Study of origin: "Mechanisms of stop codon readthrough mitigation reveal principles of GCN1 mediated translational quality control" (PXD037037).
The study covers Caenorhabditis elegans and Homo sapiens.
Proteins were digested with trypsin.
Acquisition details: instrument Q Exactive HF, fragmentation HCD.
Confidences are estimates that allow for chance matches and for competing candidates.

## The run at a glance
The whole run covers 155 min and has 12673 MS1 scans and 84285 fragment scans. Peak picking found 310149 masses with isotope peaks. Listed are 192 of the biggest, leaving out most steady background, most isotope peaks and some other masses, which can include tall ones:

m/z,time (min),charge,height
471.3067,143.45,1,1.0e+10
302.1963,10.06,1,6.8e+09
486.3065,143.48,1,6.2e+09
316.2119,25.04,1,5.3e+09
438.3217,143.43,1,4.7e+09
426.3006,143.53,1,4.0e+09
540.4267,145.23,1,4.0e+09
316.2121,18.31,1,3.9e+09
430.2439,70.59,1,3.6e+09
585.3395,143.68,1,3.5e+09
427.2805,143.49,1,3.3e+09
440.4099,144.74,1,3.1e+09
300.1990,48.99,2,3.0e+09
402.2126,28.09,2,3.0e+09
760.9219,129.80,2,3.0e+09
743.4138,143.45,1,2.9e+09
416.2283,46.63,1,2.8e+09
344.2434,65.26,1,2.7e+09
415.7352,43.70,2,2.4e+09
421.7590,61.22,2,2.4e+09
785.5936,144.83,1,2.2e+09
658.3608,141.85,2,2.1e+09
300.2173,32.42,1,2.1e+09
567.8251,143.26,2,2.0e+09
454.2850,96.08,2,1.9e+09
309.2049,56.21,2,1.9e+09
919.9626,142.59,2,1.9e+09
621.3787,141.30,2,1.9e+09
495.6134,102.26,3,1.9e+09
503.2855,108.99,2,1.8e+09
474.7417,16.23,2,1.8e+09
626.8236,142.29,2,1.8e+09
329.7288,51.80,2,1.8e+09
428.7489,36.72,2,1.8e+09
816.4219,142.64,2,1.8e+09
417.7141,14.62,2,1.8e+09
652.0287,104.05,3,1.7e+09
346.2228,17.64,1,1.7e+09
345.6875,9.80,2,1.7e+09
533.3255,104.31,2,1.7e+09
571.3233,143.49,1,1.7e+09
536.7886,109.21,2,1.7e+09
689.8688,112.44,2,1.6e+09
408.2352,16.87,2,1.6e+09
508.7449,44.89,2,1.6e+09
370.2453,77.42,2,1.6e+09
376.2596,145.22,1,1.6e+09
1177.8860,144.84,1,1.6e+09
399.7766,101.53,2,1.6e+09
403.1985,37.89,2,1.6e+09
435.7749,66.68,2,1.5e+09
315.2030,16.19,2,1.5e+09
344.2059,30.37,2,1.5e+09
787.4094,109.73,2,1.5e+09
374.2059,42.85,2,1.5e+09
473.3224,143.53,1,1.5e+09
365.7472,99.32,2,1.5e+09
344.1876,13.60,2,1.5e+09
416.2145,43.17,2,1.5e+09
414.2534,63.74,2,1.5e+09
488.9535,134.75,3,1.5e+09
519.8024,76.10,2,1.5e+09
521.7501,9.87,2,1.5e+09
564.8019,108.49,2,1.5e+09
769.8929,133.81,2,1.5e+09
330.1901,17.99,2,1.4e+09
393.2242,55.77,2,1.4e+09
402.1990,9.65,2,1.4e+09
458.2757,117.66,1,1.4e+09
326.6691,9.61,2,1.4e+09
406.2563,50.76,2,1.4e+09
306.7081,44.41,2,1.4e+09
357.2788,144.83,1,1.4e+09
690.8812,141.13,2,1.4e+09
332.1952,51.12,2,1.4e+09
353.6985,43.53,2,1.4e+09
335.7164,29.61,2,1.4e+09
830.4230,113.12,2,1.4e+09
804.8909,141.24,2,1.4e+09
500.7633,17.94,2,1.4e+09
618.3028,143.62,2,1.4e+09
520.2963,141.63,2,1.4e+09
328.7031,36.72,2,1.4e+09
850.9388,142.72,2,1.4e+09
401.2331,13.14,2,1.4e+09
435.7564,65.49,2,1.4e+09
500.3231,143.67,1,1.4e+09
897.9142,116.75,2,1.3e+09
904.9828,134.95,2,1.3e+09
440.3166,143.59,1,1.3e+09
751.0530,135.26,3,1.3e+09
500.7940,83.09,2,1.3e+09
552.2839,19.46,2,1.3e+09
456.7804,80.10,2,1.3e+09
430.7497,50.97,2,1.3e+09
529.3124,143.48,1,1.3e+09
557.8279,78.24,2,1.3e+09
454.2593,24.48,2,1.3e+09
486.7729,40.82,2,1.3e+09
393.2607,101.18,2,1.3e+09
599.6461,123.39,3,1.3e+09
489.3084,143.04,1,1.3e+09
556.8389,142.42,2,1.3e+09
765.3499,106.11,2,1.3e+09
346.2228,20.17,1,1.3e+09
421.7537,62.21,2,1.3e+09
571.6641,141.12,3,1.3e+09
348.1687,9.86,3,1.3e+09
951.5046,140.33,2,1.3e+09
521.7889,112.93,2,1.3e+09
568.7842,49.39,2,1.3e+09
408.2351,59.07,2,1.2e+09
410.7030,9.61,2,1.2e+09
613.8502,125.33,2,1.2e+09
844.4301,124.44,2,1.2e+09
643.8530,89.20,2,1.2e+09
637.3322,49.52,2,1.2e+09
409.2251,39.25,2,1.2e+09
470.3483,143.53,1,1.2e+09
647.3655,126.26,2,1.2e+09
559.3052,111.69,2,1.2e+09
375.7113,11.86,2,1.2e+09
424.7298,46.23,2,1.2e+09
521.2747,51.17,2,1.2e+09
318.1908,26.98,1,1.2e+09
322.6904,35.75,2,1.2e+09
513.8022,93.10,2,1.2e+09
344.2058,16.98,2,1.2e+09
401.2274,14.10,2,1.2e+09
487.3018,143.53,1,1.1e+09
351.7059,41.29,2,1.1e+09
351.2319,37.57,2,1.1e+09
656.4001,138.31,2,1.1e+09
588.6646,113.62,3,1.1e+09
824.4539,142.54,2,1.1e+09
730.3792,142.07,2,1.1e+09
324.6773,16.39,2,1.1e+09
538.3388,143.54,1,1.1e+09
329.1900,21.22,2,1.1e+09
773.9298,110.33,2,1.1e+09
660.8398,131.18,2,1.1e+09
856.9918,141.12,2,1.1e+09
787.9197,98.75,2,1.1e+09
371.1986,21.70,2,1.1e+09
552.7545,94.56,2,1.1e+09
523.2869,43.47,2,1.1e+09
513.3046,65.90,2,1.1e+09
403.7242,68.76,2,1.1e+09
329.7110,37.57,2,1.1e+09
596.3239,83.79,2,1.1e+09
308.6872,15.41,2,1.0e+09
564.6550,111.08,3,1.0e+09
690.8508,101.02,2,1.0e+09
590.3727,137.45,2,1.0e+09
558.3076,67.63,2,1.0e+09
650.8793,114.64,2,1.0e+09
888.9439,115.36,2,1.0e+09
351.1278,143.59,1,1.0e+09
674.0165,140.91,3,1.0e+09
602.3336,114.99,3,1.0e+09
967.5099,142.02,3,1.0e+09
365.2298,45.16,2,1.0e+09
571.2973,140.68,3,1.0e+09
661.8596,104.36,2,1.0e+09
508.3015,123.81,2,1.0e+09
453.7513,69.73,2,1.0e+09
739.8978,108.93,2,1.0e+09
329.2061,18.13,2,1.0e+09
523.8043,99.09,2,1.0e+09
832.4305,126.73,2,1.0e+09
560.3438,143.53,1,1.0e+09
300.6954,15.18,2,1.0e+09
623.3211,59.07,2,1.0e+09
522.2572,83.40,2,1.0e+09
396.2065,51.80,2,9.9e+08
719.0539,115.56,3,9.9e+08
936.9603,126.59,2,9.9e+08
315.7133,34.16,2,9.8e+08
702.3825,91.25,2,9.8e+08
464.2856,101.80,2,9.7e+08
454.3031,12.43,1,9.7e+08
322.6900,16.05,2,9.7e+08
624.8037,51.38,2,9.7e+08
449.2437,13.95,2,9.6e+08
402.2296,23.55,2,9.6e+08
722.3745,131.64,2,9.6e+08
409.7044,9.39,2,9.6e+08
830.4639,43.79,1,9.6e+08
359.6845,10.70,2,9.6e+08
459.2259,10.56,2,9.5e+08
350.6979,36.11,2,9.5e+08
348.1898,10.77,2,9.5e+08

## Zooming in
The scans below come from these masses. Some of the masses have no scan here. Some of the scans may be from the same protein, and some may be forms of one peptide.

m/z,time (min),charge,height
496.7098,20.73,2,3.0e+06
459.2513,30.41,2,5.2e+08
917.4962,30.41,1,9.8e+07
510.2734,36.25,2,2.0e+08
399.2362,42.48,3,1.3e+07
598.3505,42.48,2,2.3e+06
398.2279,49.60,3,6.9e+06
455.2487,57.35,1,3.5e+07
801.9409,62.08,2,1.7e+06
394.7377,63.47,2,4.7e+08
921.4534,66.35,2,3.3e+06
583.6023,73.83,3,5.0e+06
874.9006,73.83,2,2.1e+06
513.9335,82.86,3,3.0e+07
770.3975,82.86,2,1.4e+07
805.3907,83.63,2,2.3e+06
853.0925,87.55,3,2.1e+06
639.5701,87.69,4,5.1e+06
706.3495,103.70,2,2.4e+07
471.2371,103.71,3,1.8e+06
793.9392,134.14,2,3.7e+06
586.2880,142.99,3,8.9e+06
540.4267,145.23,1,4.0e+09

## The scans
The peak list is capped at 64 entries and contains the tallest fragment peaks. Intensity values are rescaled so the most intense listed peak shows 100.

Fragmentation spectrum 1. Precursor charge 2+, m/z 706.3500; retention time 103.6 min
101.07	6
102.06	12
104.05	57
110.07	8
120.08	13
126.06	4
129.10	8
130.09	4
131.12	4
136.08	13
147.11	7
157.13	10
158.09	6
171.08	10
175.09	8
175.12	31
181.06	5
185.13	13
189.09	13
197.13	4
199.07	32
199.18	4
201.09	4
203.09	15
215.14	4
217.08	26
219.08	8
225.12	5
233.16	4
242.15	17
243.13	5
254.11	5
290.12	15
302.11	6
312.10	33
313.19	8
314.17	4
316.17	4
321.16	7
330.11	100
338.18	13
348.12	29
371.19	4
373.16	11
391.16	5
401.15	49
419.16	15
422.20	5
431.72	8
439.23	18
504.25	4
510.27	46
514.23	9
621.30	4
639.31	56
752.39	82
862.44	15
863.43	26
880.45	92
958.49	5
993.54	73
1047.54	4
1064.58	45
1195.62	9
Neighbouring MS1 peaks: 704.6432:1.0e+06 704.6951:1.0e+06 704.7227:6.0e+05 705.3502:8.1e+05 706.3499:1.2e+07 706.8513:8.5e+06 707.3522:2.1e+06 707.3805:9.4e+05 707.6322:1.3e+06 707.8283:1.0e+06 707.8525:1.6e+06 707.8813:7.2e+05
Fragment annotation: 175.12 is y1; 338.18 is y2; 439.23 is y3; 510.27 is y4; 639.31 is y5; 752.39 is y6; 880.45 is y7; 993.54 is y8; 1064.58 is y9; 1195.62 is y10; 217.08 is b2; 348.12 is b3; 419.16 is b4; 158.09 is y1-17; 321.16 is y2-17; 422.20 is y3-17; 621.30 is y5-18; 862.44 is y7-18; 863.43 is y7-17; 431.72 is y7-18^2; 1047.54 is y9-17; 199.07 is b2-18; 330.11 is b3-18; 401.15 is b4-18; 514.23 is b5-18; 102.06 is a1; 189.09 is a2; 391.16 is a4; 157.13 is internal AL-28; 175.09 is internal MA-28; 185.13 is internal AL; 201.09 is internal EA; 203.09 is internal MA; 215.14 is internal LE-28; 219.08 is internal SM; 225.12 is internal LE-18; 242.15 is internal LQ; 243.13 is internal LE; 290.12 is internal SMA; 313.19 is internal ALQ; 314.17 is internal LEA; 316.17 is internal MAL; 371.19 is internal QLE; 101.07 is imm(Q); 104.05 is imm(M); 136.08 is imm(Y)
Sequences that fit:
- ESMALQLEATYR | 99%
From: ATP synthase F(0) complex subunit B2, mitochondrial (asb-2, Q19126)

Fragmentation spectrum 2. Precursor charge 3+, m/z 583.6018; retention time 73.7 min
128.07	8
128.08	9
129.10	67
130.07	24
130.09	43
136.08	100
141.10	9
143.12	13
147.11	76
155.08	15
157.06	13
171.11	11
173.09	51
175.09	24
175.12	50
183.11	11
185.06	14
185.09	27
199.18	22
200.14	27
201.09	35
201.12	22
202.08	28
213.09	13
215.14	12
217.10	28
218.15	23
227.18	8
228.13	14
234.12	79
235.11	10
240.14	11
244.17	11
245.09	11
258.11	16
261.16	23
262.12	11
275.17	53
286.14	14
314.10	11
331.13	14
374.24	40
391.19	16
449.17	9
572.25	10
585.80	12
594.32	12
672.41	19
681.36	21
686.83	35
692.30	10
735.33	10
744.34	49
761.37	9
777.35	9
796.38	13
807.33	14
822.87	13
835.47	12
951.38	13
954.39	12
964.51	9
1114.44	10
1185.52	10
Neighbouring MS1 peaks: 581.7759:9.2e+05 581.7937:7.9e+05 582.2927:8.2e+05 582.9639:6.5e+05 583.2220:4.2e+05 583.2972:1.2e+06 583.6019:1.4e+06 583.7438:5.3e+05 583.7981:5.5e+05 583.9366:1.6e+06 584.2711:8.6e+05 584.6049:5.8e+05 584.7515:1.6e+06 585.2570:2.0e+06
Fragment annotation: 147.11 is y1; 218.15 is y2; 275.17 is y3; 374.24 is y4; 594.32 is y6; 681.36 is y7; 796.38 is y8; 585.80 is y11^2; 686.83 is y13^2; 744.34 is y14^2; 262.12 is b2; 129.10 is y1-18; 130.09 is y1-17; 200.14 is y2-18; 201.12 is y2-17; 735.33 is y14-18^2; 245.09 is b2-17; 234.12 is a2; 228.13 is internal VGA; 331.13 is internal ADSG; 391.19 is internal YVGA; 136.08 is imm(Y)
Sequences that fit:
- NFDSDRFADSGYVGAK | 99%
From: RRP15-like protein (F53E10.6, P91318)

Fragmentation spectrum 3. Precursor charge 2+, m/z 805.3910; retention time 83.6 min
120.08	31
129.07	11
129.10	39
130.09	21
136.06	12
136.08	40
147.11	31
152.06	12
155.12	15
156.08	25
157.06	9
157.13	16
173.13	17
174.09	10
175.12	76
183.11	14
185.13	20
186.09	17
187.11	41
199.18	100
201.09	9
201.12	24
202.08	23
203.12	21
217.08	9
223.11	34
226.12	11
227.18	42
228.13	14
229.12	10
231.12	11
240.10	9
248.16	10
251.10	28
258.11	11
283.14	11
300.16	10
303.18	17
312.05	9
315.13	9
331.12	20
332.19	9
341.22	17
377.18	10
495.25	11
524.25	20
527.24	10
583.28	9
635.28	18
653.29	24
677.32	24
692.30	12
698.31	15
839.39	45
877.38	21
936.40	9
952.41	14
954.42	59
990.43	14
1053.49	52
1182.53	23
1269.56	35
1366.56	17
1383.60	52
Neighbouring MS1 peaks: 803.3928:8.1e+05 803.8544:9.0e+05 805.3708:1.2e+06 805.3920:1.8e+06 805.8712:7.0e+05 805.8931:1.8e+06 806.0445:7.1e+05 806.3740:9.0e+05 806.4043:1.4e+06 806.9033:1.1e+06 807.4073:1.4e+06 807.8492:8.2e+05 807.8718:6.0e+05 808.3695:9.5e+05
Fragment annotation: 175.12 is y1; 377.18 is y3; 524.25 is y4; 653.29 is y5; 839.39 is y6; 954.42 is y7; 1053.49 is y8; 527.24 is y8^2; 1182.53 is y9; 1269.56 is y10; 635.28 is y10^2; 1383.60 is y11; 692.30 is y11^2; 227.18 is b2; 341.22 is b3; 936.40 is y7-18; 199.18 is a2; 174.09 is internal NS-28; 201.12 is internal EV-28; 202.08 is internal NS; 217.08 is internal SE; 228.13 is internal IN; 229.12 is internal EV; 331.12 is internal NSE; 120.08 is imm(F)
Sequences that fit:
- LINSEVDK[Carboxymethyl]EFSDR | 75%
- anything else | 25%
From: ATP synthase F(0) complex subunit B2, mitochondrial (asb-2, Q19126), if the peptide is right

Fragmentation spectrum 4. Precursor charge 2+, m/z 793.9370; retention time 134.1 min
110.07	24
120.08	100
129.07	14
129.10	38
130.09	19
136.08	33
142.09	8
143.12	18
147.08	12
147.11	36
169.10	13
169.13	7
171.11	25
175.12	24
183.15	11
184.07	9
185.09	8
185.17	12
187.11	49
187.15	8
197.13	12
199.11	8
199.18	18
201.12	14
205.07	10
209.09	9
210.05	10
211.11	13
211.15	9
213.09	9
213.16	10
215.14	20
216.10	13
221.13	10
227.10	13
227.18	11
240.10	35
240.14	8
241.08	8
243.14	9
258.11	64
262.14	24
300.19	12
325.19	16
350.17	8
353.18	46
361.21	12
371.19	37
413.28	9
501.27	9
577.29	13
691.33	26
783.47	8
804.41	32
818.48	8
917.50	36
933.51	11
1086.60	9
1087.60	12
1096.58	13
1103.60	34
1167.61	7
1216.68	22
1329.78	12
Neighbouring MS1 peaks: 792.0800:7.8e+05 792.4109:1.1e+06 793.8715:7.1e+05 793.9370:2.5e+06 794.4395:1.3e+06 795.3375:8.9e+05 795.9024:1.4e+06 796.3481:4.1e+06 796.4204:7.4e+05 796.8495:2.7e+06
Fragment annotation: 147.11 is y1; 262.14 is y2; 361.21 is y3; 577.29 is y5; 691.33 is y6; 804.41 is y7; 917.50 is y8; 1103.60 is y9; 1216.68 is y10; 1329.78 is y11; 258.11 is b2; 371.19 is b3; 783.47 is b6; 129.10 is y1-18; 130.09 is y1-17; 240.10 is b2-18; 241.08 is b2-17; 353.18 is b3-18; 413.28 is internal LLK[Carboxymethyl]
Sequences that fit:
- EQLLK[Carboxymethyl]LINSEVDK | 75%
- anything else | 25%
From: ATP synthase F(0) complex subunit B2, mitochondrial (asb-2, Q19126), if the peptide is right

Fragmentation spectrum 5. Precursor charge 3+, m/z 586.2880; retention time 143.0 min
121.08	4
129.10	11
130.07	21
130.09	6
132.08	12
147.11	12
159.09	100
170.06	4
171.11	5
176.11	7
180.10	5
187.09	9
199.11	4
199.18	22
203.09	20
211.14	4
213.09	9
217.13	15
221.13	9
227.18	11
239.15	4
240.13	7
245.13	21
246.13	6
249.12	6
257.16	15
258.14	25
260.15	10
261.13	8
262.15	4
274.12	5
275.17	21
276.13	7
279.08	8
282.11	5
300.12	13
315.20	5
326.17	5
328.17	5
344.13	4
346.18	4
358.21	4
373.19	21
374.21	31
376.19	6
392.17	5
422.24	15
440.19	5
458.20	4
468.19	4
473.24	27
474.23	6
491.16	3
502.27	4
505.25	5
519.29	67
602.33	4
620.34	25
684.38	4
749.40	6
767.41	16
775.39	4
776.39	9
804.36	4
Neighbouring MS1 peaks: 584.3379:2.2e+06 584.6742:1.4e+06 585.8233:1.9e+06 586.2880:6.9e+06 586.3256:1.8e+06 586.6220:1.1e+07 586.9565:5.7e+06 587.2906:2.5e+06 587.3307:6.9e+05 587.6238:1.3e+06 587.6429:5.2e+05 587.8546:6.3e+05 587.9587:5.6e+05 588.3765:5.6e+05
Fragment annotation: 147.11 is y1; 275.17 is y2; 422.24 is y3; 519.29 is y4; 260.15 is y4^2; 620.34 is y5; 767.41 is y6; 227.18 is b2; 374.21 is b3; 505.25 is b4; 804.36 is b7; 129.10 is y1-18; 130.09 is y1-17; 257.16 is y2-18; 258.14 is y2-17; 502.27 is y4-17; 602.33 is y5-18; 749.40 is y6-18; 199.18 is a2; 171.11 is internal TP-28; 199.11 is internal TP; 213.09 is internal PD; 217.13 is internal PF-28; 221.13 is internal FT-28; 245.13 is internal PF; 249.12 is internal FT; 261.13 is internal LM[Oxidation]; 274.12 is internal SW; 276.13 is internal FQ; 279.08 is internal M[Oxidation]M; 282.11 is internal PDS-18; 300.12 is internal PDS; 328.17 is internal FTP-18; 344.13 is internal MPD; 346.18 is internal FTP; 373.19 is internal PFQ; 392.17 is internal LM[Oxidation]M; 474.23 is internal TPFQ; 491.16 is internal M[Oxidation]MPD; 159.09 is imm(W)
Sequences that fit:
- LLM[Oxidation]MPDSWFTPFQK | 80%
- LLMM[Oxidation]PDSWFTPFQK | 20%
From: ATP synthase F(0) complex subunit B2, mitochondrial (asb-2, Q19126)

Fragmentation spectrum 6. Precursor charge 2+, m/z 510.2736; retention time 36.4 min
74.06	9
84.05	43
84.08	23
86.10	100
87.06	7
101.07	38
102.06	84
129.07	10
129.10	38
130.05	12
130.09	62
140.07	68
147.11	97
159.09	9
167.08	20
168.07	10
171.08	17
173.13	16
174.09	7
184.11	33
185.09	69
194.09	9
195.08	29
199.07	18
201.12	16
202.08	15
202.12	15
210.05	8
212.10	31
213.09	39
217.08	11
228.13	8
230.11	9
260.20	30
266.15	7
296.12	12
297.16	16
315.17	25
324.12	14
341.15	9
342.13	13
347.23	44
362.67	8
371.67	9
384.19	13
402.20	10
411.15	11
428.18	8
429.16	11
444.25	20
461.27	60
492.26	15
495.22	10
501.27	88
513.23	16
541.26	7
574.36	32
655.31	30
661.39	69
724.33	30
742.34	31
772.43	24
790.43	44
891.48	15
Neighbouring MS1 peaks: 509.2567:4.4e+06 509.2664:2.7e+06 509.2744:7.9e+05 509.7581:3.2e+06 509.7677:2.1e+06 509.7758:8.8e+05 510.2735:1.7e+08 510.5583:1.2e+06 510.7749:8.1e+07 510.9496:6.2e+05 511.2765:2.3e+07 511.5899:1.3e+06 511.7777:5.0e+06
Fragment annotation: 147.11 is y1; 260.20 is y2; 347.23 is y3; 461.27 is y4; 574.36 is y5; 661.39 is y6; 790.43 is y7; 891.48 is y8; 230.11 is b2; 129.10 is y1-18; 130.09 is y1-17; 444.25 is y4-17; 772.43 is y7-18; 212.10 is b2-18; 213.09 is b2-17; 341.15 is b3-18; 342.13 is b3-17; 428.18 is b4-18; 429.16 is b4-17; 541.26 is b5-18; 655.31 is b6-18; 742.34 is b7-18; 101.07 is a1; 202.12 is a2; 501.27 is parent-18^2; 173.13 is internal SL-28; 174.09 is internal NS-28; 199.07 is internal ES-18; 201.12 is internal SL; 202.08 is internal NS; 217.08 is internal ES; 228.13 is internal LN; 297.16 is internal SLN-18; 315.17 is internal SLN; 402.20 is internal SLNS; 74.06 is imm(T); 84.05 is imm(E-18); 84.08 is imm(K-17); 86.10 is imm(L/I); 87.06 is imm(N); 102.06 is imm(E)
Sequences that fit:
- QTESLNSIK | 99%
From: ATP synthase F(0) complex subunit B2, mitochondrial (asb-2, Q19126)

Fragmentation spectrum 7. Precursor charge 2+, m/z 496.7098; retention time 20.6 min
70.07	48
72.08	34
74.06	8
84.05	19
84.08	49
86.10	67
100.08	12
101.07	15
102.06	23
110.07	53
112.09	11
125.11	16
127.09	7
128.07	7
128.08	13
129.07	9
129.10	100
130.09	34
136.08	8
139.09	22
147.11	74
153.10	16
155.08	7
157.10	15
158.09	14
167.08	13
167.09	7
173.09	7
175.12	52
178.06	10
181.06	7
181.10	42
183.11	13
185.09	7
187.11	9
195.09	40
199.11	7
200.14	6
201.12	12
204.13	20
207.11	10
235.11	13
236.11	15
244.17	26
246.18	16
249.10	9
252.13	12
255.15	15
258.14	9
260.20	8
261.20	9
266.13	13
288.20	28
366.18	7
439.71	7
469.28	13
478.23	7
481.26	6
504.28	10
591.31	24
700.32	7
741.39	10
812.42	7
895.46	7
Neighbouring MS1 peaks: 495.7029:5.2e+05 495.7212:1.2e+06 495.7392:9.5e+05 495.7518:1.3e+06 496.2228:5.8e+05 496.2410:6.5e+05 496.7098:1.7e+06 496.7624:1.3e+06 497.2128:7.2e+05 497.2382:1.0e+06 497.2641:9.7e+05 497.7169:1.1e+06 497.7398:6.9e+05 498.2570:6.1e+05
Fragment annotation: -
Sequences that fit: unidentified

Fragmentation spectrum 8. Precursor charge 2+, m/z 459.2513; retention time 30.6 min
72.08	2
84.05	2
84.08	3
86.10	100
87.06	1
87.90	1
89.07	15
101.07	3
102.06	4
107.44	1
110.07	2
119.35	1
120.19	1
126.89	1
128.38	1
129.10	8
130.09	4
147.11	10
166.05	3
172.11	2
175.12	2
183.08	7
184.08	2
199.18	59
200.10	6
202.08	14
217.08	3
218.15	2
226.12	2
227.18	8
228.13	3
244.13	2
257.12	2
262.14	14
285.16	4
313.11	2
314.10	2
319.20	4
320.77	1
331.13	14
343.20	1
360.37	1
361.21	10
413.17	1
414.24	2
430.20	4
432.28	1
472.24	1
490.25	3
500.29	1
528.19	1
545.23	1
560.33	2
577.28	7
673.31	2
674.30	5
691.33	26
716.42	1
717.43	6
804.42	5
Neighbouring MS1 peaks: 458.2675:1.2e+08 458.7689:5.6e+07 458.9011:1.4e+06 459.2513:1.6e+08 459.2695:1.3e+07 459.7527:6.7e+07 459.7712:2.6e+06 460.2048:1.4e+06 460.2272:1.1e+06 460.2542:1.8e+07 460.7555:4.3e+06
Fragment annotation: 147.11 is y1; 262.14 is y2; 361.21 is y3; 490.25 is y4; 577.28 is y5; 691.33 is y6; 804.42 is y7; 227.18 is b2; 129.10 is y1-18; 130.09 is y1-17; 244.13 is y2-18; 343.20 is y3-18; 472.24 is y4-18; 674.30 is y6-17; 199.18 is a2; 202.08 is internal NS; 217.08 is internal SE; 228.13 is internal IN; 313.11 is internal NSE-18; 331.13 is internal NSE; 430.20 is internal NSEV; 72.08 is imm(V); 84.05 is imm(E-18); 84.08 is imm(K-17); 86.10 is imm(L/I); 87.06 is imm(N); 102.06 is imm(E)
Sequences that fit:
- LINSEVDK | 99%
From: ATP synthase F(0) complex subunit B2, mitochondrial (asb-2, Q19126)

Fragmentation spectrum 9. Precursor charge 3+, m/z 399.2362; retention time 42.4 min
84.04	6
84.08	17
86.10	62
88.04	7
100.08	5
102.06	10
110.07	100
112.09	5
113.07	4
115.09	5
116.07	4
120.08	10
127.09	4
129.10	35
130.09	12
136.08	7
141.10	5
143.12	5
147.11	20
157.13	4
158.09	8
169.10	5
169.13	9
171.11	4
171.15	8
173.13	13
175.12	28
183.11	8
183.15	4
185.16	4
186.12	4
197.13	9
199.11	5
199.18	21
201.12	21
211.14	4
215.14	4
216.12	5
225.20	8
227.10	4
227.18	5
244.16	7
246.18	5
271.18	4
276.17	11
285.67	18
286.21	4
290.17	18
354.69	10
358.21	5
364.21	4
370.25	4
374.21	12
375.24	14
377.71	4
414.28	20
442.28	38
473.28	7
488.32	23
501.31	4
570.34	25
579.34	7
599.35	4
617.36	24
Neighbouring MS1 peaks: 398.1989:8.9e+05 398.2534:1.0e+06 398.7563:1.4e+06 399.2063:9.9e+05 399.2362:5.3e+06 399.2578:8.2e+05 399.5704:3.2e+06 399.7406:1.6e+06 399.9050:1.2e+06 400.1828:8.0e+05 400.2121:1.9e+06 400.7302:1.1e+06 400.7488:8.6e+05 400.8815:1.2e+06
Fragment annotation: 175.12 is y1; 375.24 is y3; 488.32 is y4; 617.36 is y5; 377.71 is y6^2; 186.12 is b3^2; 442.28 is b4; 579.34 is b5; 290.17 is b5^2; 354.69 is b6^2; 158.09 is y1-17; 271.18 is y2-17; 358.21 is y3-17; 599.35 is y5-18; 127.09 is b2-17^2; 414.28 is a4; 173.13 is internal LS-28; 183.11 is internal LS-18; 197.13 is internal LT-18; 201.12 is internal LS; 215.14 is internal LT; 84.04 is imm(E-18); 86.10 is imm(L/I); 102.06 is imm(E); 110.07 is imm(H); 112.09 is imm(R-17)
Sequences that fit:
- RLTAHELSLR | 99%
From: Large ribosomal subunit protein uL29 (rpl-35, P34662)

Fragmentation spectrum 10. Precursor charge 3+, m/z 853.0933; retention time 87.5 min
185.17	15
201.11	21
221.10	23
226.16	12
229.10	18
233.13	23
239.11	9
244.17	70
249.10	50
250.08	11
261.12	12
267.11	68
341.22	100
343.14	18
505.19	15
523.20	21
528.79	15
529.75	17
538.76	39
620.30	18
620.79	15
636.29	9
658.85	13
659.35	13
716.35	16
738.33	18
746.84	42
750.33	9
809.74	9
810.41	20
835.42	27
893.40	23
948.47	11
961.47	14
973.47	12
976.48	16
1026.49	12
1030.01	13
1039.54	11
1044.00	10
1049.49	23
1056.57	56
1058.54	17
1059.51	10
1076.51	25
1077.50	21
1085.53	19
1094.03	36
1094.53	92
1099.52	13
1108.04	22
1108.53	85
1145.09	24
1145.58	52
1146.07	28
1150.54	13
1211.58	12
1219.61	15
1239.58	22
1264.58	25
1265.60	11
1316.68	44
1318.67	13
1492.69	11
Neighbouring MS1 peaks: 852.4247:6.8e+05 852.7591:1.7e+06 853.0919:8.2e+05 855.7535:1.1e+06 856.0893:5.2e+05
Fragment annotation: 244.17 is y2; 341.22 is y3; 1056.57 is y9; 528.79 is y9^2; 1219.61 is y10; 1316.68 is y11; 658.85 is y11^2; 1145.09 is y19^2; 267.11 is b2; 750.33 is b6; 1076.51 is b9; 538.76 is b9^2; 1239.58 is b10; 620.30 is b10^2; 1026.49 is b17^2; 1108.04 is b18^2; 226.16 is y2-18; 1039.54 is y9-17; 249.10 is b2-18; 1059.51 is b9-17; 529.75 is b9-18^2; 1099.52 is b18-17^2; 239.11 is a2; 1211.58 is a10; 201.11 is internal PM-28; 229.10 is internal PM; 233.13 is internal YP-28; 261.12 is internal YP; 716.35 is internal PARPMY; 659.35 is y11^2+i
Sequences that fit:
- EHPDRDLVNYPYPARPMYPPK picked at isotope +2 | 90%
From: ATP synthase F(0) complex subunit B2, mitochondrial (asb-2, Q19126)

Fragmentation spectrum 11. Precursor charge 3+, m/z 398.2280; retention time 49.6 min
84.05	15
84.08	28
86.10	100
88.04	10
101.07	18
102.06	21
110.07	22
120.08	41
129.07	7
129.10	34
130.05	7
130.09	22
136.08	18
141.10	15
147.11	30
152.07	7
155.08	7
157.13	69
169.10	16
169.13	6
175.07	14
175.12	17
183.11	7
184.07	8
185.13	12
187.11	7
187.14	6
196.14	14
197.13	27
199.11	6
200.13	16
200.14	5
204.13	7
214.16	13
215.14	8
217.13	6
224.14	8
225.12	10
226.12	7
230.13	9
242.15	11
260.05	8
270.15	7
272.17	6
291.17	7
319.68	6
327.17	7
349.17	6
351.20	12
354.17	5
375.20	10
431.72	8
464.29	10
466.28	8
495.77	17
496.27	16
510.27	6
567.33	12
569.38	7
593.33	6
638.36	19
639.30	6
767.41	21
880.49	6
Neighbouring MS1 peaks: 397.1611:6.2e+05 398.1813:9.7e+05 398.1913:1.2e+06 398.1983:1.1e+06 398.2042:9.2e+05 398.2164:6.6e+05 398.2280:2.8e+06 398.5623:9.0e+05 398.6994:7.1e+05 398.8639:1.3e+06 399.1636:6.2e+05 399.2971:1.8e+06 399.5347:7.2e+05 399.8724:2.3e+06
Fragment annotation: 147.11 is y1; 466.28 is y3; 567.33 is y4; 638.36 is y5; 319.68 is y5^2; 767.41 is y6; 880.49 is y7; 185.13 is b2; 129.10 is y1-18; 130.09 is y1-17; 375.20 is y6-18^2; 495.77 is y8-18^2; 496.27 is y8-17^2; 157.13 is a2; 84.05 is imm(E-18); 84.08 is imm(K-17); 86.10 is imm(L/I); 101.07 is imm(Q); 102.06 is imm(E); 136.08 is imm(Y)
Sequences that fit:
- ALQLEATYRK | 99%
From: ATP synthase F(0) complex subunit B2, mitochondrial (asb-2, Q19126)

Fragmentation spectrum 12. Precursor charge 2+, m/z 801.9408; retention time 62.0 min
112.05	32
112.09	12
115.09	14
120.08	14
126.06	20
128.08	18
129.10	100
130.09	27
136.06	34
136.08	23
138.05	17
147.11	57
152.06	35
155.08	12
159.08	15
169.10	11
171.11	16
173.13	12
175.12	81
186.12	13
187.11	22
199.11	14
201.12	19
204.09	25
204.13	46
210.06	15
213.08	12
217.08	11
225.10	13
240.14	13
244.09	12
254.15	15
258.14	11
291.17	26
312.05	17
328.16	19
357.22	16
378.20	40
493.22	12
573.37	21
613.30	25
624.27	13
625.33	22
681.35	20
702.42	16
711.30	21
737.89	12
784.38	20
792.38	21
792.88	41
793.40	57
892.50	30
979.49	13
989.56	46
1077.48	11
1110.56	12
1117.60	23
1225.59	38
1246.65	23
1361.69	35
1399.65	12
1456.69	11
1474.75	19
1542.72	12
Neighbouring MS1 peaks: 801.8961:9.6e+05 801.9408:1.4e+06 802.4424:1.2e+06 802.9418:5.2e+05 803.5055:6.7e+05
Fragment annotation: 175.12 is y1; 573.37 is y5; 702.42 is y6; 989.56 is y8; 1117.60 is y9; 1246.65 is y10; 1361.69 is y11; 681.35 is y11^2; 1474.75 is y12; 737.89 is y12^2; 357.22 is b3; 112.09 is imm(R-17)
Sequences that fit:
- KLDEQK[Carboxymethyl]TELATLR | 75%
- anything else | 25%
From: Large ribosomal subunit protein uL29 (rpl-35, P34662), if the peptide is right

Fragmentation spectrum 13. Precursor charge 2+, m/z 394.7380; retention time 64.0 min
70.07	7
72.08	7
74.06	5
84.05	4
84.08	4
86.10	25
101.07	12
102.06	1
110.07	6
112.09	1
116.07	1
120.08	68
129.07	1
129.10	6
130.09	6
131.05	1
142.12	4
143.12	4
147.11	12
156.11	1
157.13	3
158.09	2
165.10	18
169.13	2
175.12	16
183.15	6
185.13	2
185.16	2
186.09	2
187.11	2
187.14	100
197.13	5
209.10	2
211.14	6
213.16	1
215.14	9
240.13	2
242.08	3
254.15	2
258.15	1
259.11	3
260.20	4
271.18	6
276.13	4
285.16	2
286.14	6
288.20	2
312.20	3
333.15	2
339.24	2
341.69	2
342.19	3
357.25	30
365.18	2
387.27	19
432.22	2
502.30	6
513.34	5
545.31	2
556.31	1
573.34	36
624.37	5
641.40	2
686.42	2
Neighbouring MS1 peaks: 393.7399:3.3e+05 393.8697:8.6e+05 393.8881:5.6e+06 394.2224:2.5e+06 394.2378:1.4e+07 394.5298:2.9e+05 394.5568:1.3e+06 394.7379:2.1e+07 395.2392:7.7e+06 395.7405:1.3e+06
Fragment annotation: 147.11 is y1; 260.20 is y2; 357.25 is y3; 513.34 is y5; 641.40 is y6; 276.13 is b2; 333.15 is b3; 432.22 is b4; 129.10 is y1-18; 130.09 is y1-17; 339.24 is y3-18; 624.37 is y6-17; 259.11 is b2-17; 254.15 is internal GVP; 285.16 is internal QGV; 70.07 is imm(P); 72.08 is imm(V); 84.05 is imm(Q-17); 84.08 is imm(K-17); 86.10 is imm(L/I); 101.07 is imm(Q); 120.08 is imm(F)
Sequences that fit:
- FQGVPLK | 99%
From: ATP synthase F(0) complex subunit B2, mitochondrial (asb-2, Q19126)

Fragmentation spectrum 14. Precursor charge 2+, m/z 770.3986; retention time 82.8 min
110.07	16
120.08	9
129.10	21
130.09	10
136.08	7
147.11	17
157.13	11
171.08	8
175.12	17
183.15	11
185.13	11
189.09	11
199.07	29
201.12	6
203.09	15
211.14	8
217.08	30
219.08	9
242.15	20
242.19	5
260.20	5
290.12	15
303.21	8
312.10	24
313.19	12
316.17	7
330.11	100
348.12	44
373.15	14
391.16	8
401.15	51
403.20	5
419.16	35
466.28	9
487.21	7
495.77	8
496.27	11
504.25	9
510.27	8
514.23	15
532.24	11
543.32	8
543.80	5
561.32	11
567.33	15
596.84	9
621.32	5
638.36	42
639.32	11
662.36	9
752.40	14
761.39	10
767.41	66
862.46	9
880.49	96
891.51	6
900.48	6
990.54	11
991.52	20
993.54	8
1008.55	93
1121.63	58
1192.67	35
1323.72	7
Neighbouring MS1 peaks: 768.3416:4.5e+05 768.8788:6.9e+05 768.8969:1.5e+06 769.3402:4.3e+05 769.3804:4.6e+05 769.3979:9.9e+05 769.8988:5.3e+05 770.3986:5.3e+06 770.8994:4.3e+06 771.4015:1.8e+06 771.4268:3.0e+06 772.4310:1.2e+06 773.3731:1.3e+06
Relative to scan 1, this peptide measures about 128.10 Da heavier. Recurring here: scan 1's b2, b3 and b4. Moved by the same mass: that scan's y1 to 303.21 (y2 here), y2 to 466.28 (y3 here), y3 to 567.33 (y4 here), y4 to 638.36 (y5 here), y5 to 767.41 (y6 here).
Fragment annotation: 147.11 is y1; 303.21 is y2; 466.28 is y3; 567.33 is y4; 638.36 is y5; 767.41 is y6; 880.49 is y7; 1008.55 is y8; 1121.63 is y9; 561.32 is y9^2; 1192.67 is y10; 596.84 is y10^2; 1323.72 is y11; 662.36 is y11^2; 217.08 is b2; 348.12 is b3; 419.16 is b4; 532.24 is b5; 129.10 is y1-18; 130.09 is y1-17; 990.54 is y8-18; 991.52 is y8-17; 495.77 is y8-18^2; 496.27 is y8-17^2; 199.07 is b2-18; 330.11 is b3-18; 401.15 is b4-18; 514.23 is b5-18; 189.09 is a2; 391.16 is a4; 504.25 is a5; 761.39 is parent-18^2; 157.13 is internal AL-28; 185.13 is internal AL; 203.09 is internal MA; 219.08 is internal SM; 242.15 is internal LQ; 290.12 is internal SMA; 313.19 is internal ALQ; 316.17 is internal MAL; 403.20 is internal SMAL; 136.08 is imm(Y)
Sequences that fit:
- ESMALQLEATYRK | 99%
From: ATP synthase F(0) complex subunit B2, mitochondrial (asb-2, Q19126)

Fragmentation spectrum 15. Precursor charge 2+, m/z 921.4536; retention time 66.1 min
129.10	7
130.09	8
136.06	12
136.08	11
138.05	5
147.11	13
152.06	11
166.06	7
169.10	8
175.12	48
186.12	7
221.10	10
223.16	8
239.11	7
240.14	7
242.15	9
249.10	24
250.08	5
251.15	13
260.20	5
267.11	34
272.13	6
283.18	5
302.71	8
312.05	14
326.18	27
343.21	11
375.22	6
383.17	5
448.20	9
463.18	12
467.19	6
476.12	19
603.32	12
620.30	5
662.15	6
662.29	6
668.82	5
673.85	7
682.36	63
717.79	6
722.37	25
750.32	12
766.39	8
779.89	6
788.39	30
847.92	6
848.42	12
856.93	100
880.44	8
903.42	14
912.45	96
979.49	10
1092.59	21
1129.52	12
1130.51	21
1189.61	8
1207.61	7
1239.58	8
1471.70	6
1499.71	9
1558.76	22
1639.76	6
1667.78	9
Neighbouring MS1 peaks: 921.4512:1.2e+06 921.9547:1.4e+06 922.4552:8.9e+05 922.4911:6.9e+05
Fragment annotation: 175.12 is y1; 343.21 is y3; 603.32 is y5; 766.39 is y6; 880.44 is y7; 979.49 is y8; 1092.59 is y9; 1207.61 is y10; 682.36 is y11^2; 788.39 is y13^2; 856.93 is y14^2; 267.11 is b2; 750.32 is b6; 1239.58 is b10; 620.30 is b10^2; 668.82 is b11^2; 1499.71 is b12; 1667.78 is b14; 326.18 is y3-17; 1189.61 is y10-18; 673.85 is y11-17^2; 1558.76 is y13-17; 779.89 is y13-17^2; 847.92 is y14-18^2; 848.42 is y14-17^2; 249.10 is b2-18; 239.11 is a2; 1471.70 is a12; 912.45 is parent-18^2; 169.10 is internal PA; 136.08 is imm(Y)
Sequences that fit:
- EHPDRDLVNYPYPAR | 99%
From: ATP synthase F(0) complex subunit B2, mitochondrial (asb-2, Q19126)

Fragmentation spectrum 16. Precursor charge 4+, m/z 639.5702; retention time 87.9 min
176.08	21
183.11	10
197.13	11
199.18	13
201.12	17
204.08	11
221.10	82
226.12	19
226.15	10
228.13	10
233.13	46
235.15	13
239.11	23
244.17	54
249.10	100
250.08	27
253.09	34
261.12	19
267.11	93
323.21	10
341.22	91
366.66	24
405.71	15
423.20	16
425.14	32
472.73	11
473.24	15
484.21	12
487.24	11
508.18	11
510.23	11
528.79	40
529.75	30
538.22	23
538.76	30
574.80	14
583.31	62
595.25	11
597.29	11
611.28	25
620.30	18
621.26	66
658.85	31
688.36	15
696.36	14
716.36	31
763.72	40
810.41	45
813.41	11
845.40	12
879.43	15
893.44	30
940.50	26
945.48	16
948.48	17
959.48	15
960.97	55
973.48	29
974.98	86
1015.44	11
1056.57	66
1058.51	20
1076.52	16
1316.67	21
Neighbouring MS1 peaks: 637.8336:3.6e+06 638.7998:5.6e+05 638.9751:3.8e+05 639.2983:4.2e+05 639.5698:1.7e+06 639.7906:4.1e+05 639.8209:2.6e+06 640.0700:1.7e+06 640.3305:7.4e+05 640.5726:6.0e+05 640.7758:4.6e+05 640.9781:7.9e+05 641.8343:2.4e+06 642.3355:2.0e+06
Relative to scan 15, this peptide measures about 713.36 Da heavier. The peaks in common include scan 15's b2 and b10^2. Shifted by that mass: that scan's y3 to 1056.57 (y9 here), y5 to 1316.67 (y11 here).
Fragment annotation: 244.17 is y2; 341.22 is y3; 1056.57 is y9; 528.79 is y9^2; 1316.67 is y11; 658.85 is y11^2; 763.72 is y19^3; 267.11 is b2; 538.76 is b9^2; 620.30 is b10^2; 960.97 is b16^2; 226.15 is y2-18; 323.21 is y3-18; 249.10 is b2-18; 366.66 is b6-18^2; 845.40 is b7-18; 423.20 is b7-18^2; 472.73 is b8-18^2; 1058.51 is b9-18; 529.75 is b9-18^2; 611.28 is b10-18^2; 239.11 is a2; 233.13 is internal YP-28; 261.12 is internal YP; 484.21 is internal PDRD; 696.36 is internal PDRDLV; 716.36 is internal PARPMY
Sequences that fit:
- EHPDRDLVNYPYPARPMYPPK | 90%
From: ATP synthase F(0) complex subunit B2, mitochondrial (asb-2, Q19126)

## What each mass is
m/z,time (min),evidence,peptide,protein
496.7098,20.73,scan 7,no label,-
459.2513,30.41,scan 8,LINSEVDK,asb-2
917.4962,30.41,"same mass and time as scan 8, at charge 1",LINSEVDK,asb-2
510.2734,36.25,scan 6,QTESLNSIK,asb-2
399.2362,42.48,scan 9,RLTAHELSLR,rpl-35
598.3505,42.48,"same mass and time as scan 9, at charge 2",RLTAHELSLR,rpl-35
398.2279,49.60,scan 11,ALQLEATYRK,asb-2
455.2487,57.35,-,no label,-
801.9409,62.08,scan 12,KLDEQK[Carboxymethyl]TELATLR (uncertain),"rpl-35, if the peptide is right"
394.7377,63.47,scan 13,FQGVPLK,asb-2
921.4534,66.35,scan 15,EHPDRDLVNYPYPAR,asb-2
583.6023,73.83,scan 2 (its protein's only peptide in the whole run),NFDSDRFADSGYVGAK,F53E10.6 (rests on one peptide)
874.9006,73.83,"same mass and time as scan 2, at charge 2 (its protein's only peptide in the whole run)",NFDSDRFADSGYVGAK,F53E10.6 (rests on one peptide)
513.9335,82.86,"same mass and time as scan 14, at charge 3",ESMALQLEATYRK,asb-2
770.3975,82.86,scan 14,ESMALQLEATYRK,asb-2
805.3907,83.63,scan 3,LINSEVDK[Carboxymethyl]EFSDR (uncertain),"asb-2, if the peptide is right"
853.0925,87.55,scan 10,EHPDRDLVNYPYPARPMYPPK picked at isotope +2,asb-2
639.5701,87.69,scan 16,EHPDRDLVNYPYPARPMYPPK,asb-2
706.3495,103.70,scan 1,ESMALQLEATYR,asb-2
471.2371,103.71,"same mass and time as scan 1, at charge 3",ESMALQLEATYR,asb-2
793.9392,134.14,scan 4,EQLLK[Carboxymethyl]LINSEVDK (uncertain),"asb-2, if the peptide is right"
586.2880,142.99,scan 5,LLM[Oxidation]MPDSWFTPFQK (site uncertain),asb-2
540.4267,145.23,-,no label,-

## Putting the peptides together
- Scans 1, 5, 6, 8, 10, 11, 13, 14, 15 and 16: 9 peptides of ATP synthase F(0) complex subunit B2, mitochondrial (asb-2, Q19126). These scans cover residues 48-54, 86-106, 109-122, 209-217, 226-238 and 272-279 of its 305 residues. Scans 3 and 4 may belong here too.